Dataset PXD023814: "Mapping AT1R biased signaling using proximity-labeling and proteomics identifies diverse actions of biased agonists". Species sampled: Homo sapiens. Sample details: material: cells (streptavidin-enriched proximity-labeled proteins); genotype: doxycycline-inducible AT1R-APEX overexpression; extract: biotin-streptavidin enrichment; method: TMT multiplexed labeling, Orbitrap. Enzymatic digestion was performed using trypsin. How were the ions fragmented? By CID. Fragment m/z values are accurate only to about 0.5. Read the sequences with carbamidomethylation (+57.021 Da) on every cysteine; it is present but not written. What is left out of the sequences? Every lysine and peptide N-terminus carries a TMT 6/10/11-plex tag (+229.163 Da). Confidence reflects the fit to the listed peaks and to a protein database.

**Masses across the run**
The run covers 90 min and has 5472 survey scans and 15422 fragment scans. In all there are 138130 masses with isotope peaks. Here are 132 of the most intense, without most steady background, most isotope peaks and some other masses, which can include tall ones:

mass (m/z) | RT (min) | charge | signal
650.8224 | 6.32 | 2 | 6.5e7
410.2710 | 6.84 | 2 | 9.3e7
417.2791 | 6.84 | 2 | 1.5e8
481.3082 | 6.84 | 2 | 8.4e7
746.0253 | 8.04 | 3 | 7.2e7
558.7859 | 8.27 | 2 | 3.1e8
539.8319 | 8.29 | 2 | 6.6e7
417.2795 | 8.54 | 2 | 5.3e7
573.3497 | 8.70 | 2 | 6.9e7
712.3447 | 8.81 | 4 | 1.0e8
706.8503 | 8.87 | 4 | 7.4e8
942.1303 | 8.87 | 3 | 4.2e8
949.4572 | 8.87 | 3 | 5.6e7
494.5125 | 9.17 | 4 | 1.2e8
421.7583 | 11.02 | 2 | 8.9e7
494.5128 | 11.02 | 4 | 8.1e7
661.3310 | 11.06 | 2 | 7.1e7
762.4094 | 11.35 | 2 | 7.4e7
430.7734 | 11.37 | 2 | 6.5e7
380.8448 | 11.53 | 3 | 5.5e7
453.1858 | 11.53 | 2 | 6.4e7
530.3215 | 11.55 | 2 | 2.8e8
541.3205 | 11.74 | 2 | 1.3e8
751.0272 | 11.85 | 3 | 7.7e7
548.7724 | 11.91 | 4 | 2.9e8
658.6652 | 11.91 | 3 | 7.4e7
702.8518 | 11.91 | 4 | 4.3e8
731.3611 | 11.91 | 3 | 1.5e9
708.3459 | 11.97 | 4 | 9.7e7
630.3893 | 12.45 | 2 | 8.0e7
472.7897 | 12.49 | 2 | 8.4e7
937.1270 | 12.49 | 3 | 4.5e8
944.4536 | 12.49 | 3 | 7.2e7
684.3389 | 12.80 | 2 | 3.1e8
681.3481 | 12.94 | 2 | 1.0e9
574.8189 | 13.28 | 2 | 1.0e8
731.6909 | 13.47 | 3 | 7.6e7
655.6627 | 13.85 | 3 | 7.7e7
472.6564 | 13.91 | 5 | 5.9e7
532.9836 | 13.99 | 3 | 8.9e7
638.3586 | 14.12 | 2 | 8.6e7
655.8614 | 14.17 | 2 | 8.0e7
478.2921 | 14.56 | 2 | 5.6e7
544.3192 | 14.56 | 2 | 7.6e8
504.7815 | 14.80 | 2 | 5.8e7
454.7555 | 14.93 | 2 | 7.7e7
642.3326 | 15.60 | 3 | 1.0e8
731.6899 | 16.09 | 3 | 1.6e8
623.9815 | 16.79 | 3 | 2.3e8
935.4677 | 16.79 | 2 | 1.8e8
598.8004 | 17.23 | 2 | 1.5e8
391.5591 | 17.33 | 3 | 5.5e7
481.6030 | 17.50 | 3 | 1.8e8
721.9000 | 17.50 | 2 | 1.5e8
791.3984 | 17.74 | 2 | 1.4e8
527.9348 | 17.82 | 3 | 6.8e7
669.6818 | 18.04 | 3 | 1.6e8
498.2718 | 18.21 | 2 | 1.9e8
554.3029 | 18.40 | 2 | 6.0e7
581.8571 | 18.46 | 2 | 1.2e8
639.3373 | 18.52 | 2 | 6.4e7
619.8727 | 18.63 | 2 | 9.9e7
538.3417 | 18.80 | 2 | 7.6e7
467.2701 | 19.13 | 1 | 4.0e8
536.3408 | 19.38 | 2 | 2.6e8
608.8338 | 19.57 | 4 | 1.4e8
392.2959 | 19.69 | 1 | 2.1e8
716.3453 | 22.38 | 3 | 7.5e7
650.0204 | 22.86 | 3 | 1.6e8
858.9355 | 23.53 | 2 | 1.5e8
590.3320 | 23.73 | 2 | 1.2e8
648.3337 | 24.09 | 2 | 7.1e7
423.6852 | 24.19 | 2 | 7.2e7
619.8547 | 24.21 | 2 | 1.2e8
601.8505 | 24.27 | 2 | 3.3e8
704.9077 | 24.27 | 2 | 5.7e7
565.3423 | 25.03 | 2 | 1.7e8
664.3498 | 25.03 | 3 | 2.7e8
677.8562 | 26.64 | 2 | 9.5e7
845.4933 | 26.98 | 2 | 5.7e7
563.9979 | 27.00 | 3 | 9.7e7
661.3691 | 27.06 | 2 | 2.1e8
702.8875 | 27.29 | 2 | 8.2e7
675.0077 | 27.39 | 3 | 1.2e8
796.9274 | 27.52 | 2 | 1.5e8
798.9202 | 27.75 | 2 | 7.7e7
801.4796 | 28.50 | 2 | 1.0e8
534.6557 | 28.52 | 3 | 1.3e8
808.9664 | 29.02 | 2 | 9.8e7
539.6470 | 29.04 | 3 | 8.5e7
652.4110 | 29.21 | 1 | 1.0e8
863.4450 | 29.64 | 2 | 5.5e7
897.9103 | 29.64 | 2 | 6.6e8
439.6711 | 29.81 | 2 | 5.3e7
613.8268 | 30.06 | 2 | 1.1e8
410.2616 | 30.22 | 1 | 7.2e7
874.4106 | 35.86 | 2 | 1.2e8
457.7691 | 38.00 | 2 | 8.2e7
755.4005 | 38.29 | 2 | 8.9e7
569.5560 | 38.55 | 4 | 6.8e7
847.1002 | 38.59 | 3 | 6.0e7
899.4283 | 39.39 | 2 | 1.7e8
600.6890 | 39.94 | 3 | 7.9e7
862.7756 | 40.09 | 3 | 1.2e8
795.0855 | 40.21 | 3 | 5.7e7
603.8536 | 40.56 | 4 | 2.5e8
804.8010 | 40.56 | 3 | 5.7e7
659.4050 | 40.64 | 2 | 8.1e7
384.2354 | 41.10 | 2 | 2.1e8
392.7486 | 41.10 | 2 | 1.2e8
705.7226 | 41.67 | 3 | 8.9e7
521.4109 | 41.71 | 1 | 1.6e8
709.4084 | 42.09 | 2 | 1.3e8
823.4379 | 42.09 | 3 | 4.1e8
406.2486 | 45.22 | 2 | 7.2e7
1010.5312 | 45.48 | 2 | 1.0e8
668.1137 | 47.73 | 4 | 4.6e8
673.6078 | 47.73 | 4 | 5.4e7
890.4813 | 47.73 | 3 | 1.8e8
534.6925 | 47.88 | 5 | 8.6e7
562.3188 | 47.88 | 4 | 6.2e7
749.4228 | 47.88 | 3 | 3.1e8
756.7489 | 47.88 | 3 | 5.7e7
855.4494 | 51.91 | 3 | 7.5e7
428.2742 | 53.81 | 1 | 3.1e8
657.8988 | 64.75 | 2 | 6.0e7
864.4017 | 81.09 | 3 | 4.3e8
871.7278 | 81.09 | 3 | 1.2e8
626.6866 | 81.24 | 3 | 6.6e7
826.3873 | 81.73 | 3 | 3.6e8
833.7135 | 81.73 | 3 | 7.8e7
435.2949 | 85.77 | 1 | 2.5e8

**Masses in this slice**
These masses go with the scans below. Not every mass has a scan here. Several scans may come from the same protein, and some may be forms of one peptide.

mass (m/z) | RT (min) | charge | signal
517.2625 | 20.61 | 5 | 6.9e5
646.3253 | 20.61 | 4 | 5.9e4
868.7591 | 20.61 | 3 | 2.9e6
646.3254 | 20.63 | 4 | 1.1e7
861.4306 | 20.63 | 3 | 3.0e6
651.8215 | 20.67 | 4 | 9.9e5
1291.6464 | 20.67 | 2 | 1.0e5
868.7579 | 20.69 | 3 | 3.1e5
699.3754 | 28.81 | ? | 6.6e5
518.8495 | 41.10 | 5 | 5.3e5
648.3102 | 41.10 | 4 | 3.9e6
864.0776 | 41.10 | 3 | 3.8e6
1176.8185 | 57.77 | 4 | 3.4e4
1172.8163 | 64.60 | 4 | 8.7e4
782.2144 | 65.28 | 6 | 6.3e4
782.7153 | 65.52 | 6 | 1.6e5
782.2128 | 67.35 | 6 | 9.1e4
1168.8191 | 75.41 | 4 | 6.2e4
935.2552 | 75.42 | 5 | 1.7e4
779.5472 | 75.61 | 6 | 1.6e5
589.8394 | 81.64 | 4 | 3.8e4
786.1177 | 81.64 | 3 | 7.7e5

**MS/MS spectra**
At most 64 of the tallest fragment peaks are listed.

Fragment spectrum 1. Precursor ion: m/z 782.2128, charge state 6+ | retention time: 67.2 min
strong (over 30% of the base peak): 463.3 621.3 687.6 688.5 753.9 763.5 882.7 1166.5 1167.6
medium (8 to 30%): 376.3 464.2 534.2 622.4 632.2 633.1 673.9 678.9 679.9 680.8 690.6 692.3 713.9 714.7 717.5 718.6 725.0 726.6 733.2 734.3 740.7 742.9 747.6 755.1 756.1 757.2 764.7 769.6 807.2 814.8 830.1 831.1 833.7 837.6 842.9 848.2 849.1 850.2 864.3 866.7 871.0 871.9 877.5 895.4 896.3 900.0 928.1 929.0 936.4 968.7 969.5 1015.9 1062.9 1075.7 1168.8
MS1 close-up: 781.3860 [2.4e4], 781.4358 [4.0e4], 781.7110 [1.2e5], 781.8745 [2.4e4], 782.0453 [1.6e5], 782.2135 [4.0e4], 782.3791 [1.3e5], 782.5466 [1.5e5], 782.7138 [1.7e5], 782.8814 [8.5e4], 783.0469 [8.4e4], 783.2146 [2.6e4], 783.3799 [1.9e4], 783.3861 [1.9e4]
Possible identities:
* AFDEDEDDPYVPMRPGVATPLVSSSDYM(+15.99)PMAPQNVSASK	0.35
* AFDEDEDDPYVPMRPGVATPLVSSSDYMPM(+15.99)APQNVSASK	0.30
* AFDEDEDDPYVPM(+15.99)RPGVATPLVSSSDYMPMAPQNVSASK	0.20
The peaks do not settle the modification site.
Ion assignments for the first candidate:
y1 376.3
y2 463.3
y2 13C 464.2
y4 621.3
y4 13C 622.4
b4 692.3
b11(2+) 763.5
b6 936.4
b8 1166.5
b8 13C 1167.6

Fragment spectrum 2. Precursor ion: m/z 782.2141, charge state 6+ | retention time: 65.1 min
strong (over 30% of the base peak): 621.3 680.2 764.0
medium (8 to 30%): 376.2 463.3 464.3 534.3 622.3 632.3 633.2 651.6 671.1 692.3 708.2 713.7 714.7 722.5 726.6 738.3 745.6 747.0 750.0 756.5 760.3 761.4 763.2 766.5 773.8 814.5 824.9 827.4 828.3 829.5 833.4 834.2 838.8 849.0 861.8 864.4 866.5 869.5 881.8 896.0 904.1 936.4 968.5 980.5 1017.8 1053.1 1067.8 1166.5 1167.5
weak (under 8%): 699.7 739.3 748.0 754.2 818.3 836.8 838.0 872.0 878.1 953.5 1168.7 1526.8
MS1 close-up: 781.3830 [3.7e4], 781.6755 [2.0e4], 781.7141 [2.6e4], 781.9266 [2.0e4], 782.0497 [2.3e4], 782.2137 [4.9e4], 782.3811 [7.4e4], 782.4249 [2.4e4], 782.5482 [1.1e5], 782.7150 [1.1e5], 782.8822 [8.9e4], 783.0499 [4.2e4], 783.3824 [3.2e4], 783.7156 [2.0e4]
Possible identities:
* AFDEDEDDPYVPM(+15.99)RPGVATPLVSSSDYMPMAPQNVSASK	0.45
* AFDEDEDDPYVPMRPGVATPLVSSSDYM(+15.99)PMAPQNVSASK	0.30
* AFDEDEDDPYVPMRPGVATPLVSSSDYMPM(+15.99)APQNVSASK	0.10
The peaks do not settle the modification site.
Ion assignments for the first candidate:
y1 376.2
y2 463.3
y2 13C 464.3
y3 534.3
y4 621.3
y11(2+) 680.2
b4 692.3
y12(2+) 745.6
b6 936.4
b8 1166.5

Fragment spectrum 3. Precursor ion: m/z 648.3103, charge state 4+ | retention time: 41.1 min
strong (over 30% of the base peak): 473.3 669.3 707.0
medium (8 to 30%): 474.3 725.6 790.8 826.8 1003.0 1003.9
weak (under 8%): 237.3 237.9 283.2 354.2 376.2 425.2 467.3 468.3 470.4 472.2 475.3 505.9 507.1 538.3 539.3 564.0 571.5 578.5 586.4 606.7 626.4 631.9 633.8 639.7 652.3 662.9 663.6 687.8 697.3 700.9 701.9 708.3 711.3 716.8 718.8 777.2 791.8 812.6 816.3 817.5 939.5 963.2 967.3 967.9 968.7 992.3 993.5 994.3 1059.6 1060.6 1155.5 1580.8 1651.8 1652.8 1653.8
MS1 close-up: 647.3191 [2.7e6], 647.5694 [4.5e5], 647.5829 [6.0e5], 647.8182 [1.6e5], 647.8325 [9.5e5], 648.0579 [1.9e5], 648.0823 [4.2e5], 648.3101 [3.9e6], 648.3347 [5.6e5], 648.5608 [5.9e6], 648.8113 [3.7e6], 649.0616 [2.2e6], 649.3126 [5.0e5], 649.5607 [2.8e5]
Possible identities:
* DNDSESDYM(+15.99)FMAPGAGAIPK	0.85
* DNDSESDYMFM(+15.99)APGAGAIPK	0.05
The peaks do not settle the modification site.
Ion assignments for the first candidate:
y2(2+) 237.3
y1 376.2
y8(2+) 470.4
y2 473.3
y2 13C 474.3
y9(2+) 505.9
y10(2+) 571.5
y3 586.4
b10(2+) 725.6
b11(2+) 790.8
b12(2+) 826.8
y8 939.5
b16(2+) 967.3
b7 992.3
b17(2+) 1003.0
b18(2+) 1059.6
b12 1651.8
b12 13C 1652.8

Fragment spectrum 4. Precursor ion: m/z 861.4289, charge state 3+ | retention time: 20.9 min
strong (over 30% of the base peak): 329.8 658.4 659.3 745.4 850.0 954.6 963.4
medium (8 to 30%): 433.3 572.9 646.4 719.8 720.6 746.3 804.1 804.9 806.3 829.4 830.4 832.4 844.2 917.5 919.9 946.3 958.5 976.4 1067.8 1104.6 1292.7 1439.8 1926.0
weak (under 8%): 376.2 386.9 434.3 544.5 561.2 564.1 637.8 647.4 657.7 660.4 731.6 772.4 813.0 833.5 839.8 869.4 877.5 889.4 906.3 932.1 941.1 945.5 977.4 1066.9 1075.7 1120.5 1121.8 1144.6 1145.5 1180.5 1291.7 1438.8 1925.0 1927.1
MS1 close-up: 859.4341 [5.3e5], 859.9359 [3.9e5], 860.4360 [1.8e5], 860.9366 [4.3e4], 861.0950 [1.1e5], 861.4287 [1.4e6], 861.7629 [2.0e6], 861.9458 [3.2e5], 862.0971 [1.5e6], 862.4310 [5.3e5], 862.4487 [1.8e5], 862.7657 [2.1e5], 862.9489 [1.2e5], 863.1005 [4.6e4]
Possible identities:
* LSSEVSGSGSGNFGEEGNPQGK	0.99
Ion assignments:
y4(2+) 329.8
y1 376.2
y5(2+) 386.9
y2 433.3
y2 13C 434.3
y3 561.2
y9(2+) 572.9
y4 658.4
y4 13C 659.3
b13(2+) 719.8
b5 745.4
b5 13C 746.3
y5 772.4
y14(2+) or b15-18(2+) 804.1
b15(2+) 813.0
y6 829.4
y6 13C 830.4
b6 832.4
b6 13C 833.5
b16(2+) 877.5
b7 889.4
y17(2+) 919.9
y7 958.5
b18(2+) 963.4
b8 976.4
b8 13C 977.4
b20(2+) 1075.7
b10 1120.5
y9 1144.6
b13 1438.8
b18 1925.0

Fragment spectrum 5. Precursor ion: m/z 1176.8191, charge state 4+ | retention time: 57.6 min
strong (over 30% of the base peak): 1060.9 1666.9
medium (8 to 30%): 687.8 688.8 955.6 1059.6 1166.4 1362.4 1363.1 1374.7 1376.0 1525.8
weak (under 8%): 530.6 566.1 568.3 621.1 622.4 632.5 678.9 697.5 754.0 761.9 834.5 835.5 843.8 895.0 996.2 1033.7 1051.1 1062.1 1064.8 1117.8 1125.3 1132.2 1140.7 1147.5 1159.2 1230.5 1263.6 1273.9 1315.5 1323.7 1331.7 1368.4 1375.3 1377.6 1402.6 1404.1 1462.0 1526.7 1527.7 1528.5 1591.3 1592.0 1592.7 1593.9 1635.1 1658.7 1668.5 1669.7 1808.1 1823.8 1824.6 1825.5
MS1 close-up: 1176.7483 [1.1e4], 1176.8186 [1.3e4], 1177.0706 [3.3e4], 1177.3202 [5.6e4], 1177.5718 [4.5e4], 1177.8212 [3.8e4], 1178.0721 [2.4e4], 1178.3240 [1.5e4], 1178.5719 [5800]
Possible identities:
* AFDEDEDDPYVPMRPGVATPLVSSSDYM(+15.99)PM(+15.99)APQNVSASK	0.40
* AFDEDEDDPYVPM(+15.99)RPGVATPLVSSSDYMPM(+15.99)APQNVSASK	0.40
* anything else	0.20
The peaks do not settle the modification site.
Ion assignments for the first candidate:
y11(2+) 687.8
y6 834.5
y6 13C 835.5
b14(2+) 955.6
y8 1059.6
y28(3+) 1060.9
b8 1166.4
b9 1263.6
y11 1374.7
b11 1525.8
b11 13C 1526.7
y13-18 1666.9

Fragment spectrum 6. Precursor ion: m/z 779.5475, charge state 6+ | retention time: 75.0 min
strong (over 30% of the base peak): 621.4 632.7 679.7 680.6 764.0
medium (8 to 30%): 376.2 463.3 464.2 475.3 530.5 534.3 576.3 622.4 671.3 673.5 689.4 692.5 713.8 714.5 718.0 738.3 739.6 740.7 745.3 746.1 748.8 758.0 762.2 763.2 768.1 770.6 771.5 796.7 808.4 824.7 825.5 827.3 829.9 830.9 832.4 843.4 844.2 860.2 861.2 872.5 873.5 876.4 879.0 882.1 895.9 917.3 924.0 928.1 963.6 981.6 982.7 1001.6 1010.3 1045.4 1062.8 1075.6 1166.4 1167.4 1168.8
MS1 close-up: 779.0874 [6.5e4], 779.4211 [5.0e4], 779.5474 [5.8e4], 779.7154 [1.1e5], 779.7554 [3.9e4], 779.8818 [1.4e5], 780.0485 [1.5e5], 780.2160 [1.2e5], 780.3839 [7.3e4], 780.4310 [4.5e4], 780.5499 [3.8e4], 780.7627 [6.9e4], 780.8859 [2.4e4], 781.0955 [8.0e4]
Possible identities:
* AFDEDEDDPYVPMRPGVATPLVSSSDYMPMAPQNVSASK	0.90
Ion assignments:
y1 376.2
y2 463.3
y2 13C 464.2
y3 534.3
y4 621.4
y4 13C 622.4
b9(2+) 632.7
y11(2+) 679.7
b8 1166.4
b8 13C 1167.4

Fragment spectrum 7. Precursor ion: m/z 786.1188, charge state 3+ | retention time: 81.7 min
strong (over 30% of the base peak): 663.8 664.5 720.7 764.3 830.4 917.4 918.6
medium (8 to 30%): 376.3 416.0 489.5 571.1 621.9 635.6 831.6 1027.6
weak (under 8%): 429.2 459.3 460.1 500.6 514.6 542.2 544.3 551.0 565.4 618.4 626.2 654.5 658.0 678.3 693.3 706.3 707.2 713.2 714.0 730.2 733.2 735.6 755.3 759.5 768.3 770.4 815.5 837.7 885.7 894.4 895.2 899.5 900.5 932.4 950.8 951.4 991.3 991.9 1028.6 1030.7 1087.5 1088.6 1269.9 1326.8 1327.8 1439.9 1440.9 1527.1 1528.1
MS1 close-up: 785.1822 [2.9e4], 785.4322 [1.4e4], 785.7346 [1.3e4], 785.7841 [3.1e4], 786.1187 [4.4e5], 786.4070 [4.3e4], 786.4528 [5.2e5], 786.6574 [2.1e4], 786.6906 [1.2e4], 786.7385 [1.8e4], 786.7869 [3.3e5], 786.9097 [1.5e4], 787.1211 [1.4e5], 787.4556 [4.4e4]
Possible identities:
* LVVLDEELEGISPDELK	0.99
Ion assignments:
y1 376.3
y5(2+) 416.0
y6(2+) 459.3
y2 489.5
y8(2+) 544.3
b8(2+) 571.1
y3 618.4
b9(2+) 635.6
b4 654.5
b10(2+) 663.8
b11(2+) 720.7
y11(2+) 730.2
b12(2+) 764.3
y5 830.4
y6 917.4
b7 1027.6
b7 13C 1028.6
y7 1030.7
y8 1087.5
b9 1269.9
b10 1326.8
b10 13C 1327.8
b11 1439.9
b11 13C 1440.9

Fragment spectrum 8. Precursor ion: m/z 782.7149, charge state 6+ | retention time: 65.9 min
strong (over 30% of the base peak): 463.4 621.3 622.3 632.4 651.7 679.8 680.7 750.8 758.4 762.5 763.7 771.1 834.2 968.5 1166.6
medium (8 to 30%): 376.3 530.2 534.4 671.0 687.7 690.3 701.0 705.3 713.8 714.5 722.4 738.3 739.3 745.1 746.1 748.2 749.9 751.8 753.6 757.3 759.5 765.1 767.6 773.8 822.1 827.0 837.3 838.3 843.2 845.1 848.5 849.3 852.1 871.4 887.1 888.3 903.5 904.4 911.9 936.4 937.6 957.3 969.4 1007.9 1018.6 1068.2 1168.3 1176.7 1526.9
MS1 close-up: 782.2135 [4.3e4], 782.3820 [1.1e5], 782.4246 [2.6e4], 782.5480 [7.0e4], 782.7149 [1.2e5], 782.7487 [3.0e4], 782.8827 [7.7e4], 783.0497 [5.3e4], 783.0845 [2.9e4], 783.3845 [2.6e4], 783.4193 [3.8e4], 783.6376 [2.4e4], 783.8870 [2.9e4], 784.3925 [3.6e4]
Possible identities:
* AFDEDEDDPYVPMRPGVATPLVSSSDYM(+15.99)PMAPQNVSASK selected as M+3	0.35
* AFDEDEDDPYVPM(+15.99)RPGVATPLVSSSDYMPMAPQNVSASK selected as M+3	0.30
* AFDEDEDDPYVPMRPGVATPLVSSSDYMPM(+15.99)APQNVSASK selected as M+3	0.20
The peaks do not settle the modification site.
Ion assignments for the first candidate:
y1 376.3
y2 463.4
y3 534.4
y4 621.3
y4 13C 622.3
b9(2+) 632.4
y11(2+) 679.8
y12(2+) 753.6
y6 834.2
b6 936.4
b8 1166.6
b19(2+) 1168.3

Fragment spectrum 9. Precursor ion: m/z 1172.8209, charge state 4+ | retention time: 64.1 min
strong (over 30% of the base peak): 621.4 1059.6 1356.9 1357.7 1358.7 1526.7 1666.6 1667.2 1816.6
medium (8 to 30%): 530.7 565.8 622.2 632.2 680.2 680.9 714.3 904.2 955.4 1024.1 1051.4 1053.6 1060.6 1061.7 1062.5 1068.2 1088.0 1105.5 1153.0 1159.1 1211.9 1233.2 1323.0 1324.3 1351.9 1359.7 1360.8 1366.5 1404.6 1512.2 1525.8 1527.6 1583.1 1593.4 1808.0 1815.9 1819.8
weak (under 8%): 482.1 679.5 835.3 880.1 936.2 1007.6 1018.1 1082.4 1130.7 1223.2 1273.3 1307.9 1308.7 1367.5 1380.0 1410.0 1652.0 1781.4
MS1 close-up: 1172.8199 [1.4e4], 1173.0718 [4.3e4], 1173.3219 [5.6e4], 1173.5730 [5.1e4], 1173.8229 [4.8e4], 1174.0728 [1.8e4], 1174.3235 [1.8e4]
Relative to scan 6, the neutral mass is about 16.01 Da heavier. The peaks in common include scan 6's b9(2+), y4 and y11(2+).
Possible identities:
* AFDEDEDDPYVPMRPGVATPLVSSSDYM(+15.99)PMAPQNVSASK	0.80
* AFDEDEDDPYVPMRPGVATPLVSSSDYMPM(+15.99)APQNVSASK	0.05
* anything else	0.15
The peaks do not settle the modification site.
Ion assignments for the first candidate:
y7(2+) 482.1
y9(2+) 565.8
y4 621.4
b9(2+) 632.2
y11(2+) 680.2
b14(2+) 955.4
b7 1051.4
y8 1059.6
y8 13C 1060.6
y9 1130.7
b19-18(2+) 1159.1
b21(2+) 1273.3
b22(2+) 1323.0
b23-18(2+) or b23-17(2+) 1357.7
b23(2+) 1366.5
b24(2+) 1410.0
b11 1525.8
y13-17 1652.0
y32(2+) 1819.8

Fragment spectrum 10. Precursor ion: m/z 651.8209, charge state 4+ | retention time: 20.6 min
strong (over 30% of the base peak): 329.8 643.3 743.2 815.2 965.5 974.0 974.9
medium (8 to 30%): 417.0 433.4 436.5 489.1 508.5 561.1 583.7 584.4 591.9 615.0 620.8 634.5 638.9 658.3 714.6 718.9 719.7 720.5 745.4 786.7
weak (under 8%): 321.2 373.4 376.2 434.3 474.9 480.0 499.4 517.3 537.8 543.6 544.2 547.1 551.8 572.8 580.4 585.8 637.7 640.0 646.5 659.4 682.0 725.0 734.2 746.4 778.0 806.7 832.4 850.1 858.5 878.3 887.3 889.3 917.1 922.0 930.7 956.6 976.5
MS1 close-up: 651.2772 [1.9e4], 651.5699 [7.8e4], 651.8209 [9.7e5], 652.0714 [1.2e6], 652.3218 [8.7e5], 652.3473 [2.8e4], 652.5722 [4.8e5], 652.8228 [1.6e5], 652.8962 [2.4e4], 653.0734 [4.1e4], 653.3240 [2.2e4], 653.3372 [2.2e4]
Against scan 4, this peptide measures about 21.99 Da heavier. Shared peaks include that scan's b6, b8, b13(2+), y1, y2, y3, y4 and y4(2+). Moved by the same mass, divided by the ion's charge: that scan's b18(2+) to 974.0, y9(2+) to 583.7.
Possible identities:
* LSSEVSGSGSGNFGEEGNPQGK, carrying a sodium ion in place of a proton (+21.982 Da) at an undetermined site	0.90
Ion assignments:
y4(2+) 329.8
y1 376.2
y2 433.4
y2 13C 434.3
b3 517.3
y3 561.1
y9(2+) 583.7
y4 658.3
y4 13C 659.4
y11(2+) 714.6
b13(2+) 719.7
y12(2+) 743.2
b5 745.4
b5 13C 746.4
y13(2+) 786.7
y14(2+) 815.2
b6 832.4
y15(2+) 858.5
b18(2+) 974.0
b8 976.5

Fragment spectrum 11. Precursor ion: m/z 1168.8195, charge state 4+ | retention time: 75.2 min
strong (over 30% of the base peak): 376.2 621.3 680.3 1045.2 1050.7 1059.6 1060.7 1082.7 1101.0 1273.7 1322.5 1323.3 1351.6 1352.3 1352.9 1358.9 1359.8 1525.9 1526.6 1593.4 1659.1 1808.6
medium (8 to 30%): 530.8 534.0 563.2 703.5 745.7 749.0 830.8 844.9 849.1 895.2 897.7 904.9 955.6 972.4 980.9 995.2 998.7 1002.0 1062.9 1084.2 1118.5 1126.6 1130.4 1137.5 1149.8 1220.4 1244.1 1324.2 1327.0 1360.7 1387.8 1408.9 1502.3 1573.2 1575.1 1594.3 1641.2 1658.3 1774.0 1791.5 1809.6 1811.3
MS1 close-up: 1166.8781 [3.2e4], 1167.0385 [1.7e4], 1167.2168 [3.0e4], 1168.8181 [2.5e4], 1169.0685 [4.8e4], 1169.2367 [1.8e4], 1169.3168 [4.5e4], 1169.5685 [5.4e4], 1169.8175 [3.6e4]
Possible identities:
* AFDEDEDDPYVPMRPGVATPLVSSSDYMPMAPQNVSASK	0.90
Ion assignments:
y1 376.2
b3 563.2
y4 621.3
y5-17 703.5
y12(2+) 745.7
b14(2+) 955.6
y8 1059.6
y8 13C 1060.7
y30(3+) 1137.5
y21(2+) 1220.4
b22(2+) 1322.5
y11 1358.9
y11 13C 1359.8
y27(2+) 1525.9
b28(2+) 1658.3
y32(2+) 1811.3

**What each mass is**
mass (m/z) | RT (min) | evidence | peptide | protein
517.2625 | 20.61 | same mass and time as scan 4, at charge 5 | LSSEVSGSGSGNFGEEGNPQGK | IRS4
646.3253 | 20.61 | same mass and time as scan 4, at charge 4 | LSSEVSGSGSGNFGEEGNPQGK | IRS4
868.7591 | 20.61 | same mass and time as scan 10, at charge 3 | LSSEVSGSGSGNFGEEGNPQGK, carrying a sodium ion in place of a proton (+21.982 Da) at an undetermined site | IRS4
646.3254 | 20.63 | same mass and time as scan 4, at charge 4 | LSSEVSGSGSGNFGEEGNPQGK | IRS4
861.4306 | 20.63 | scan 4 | LSSEVSGSGSGNFGEEGNPQGK | IRS4
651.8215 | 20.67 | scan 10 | LSSEVSGSGSGNFGEEGNPQGK, carrying a sodium ion in place of a proton (+21.982 Da) at an undetermined site | IRS4
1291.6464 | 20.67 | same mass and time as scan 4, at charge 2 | LSSEVSGSGSGNFGEEGNPQGK | IRS4
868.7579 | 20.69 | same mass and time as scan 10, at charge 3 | LSSEVSGSGSGNFGEEGNPQGK plus a sodium ion in place of a proton (+21.982 Da), site not determined | IRS4
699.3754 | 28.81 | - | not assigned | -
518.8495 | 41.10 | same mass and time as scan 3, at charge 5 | DNDSESDYM(+15.99)FMAPGAGAIPK (site uncertain) | IRS4
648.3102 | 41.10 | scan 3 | DNDSESDYM(+15.99)FMAPGAGAIPK (site uncertain) | IRS4
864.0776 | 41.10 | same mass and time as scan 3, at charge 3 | DNDSESDYM(+15.99)FMAPGAGAIPK (site uncertain) | IRS4
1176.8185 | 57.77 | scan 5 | AFDEDEDDPYVPMRPGVATPLVSSSDYM(+15.99)PM(+15.99)APQNVSASK (site uncertain) | IRS4
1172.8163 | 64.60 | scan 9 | AFDEDEDDPYVPMRPGVATPLVSSSDYM(+15.99)PMAPQNVSASK (site uncertain) | IRS4
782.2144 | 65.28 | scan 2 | AFDEDEDDPYVPM(+15.99)RPGVATPLVSSSDYMPMAPQNVSASK (site uncertain) | IRS4
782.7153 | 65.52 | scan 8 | AFDEDEDDPYVPMRPGVATPLVSSSDYM(+15.99)PMAPQNVSASK selected as M+3 (site uncertain) | IRS4
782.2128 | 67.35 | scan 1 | AFDEDEDDPYVPMRPGVATPLVSSSDYM(+15.99)PMAPQNVSASK (site uncertain) | IRS4
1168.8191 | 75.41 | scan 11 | AFDEDEDDPYVPMRPGVATPLVSSSDYMPMAPQNVSASK | IRS4
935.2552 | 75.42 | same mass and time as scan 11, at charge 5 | AFDEDEDDPYVPMRPGVATPLVSSSDYMPMAPQNVSASK | IRS4
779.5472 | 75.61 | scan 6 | AFDEDEDDPYVPMRPGVATPLVSSSDYMPMAPQNVSASK | IRS4
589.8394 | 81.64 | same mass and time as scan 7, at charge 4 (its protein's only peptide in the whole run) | LVVLDEELEGISPDELK | GMFB (rests on one peptide)
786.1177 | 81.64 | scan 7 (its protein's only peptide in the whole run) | LVVLDEELEGISPDELK | GMFB (rests on one peptide)

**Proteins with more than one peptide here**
- Scans 1, 2, 3, 4, 5, 6, 8, 9, 10 and 11: 3 peptides of Insulin receptor substrate 4 (IRS4, O14654). These scans cover residues 456-477, 691-729 and 772-791 of its 1257 residues.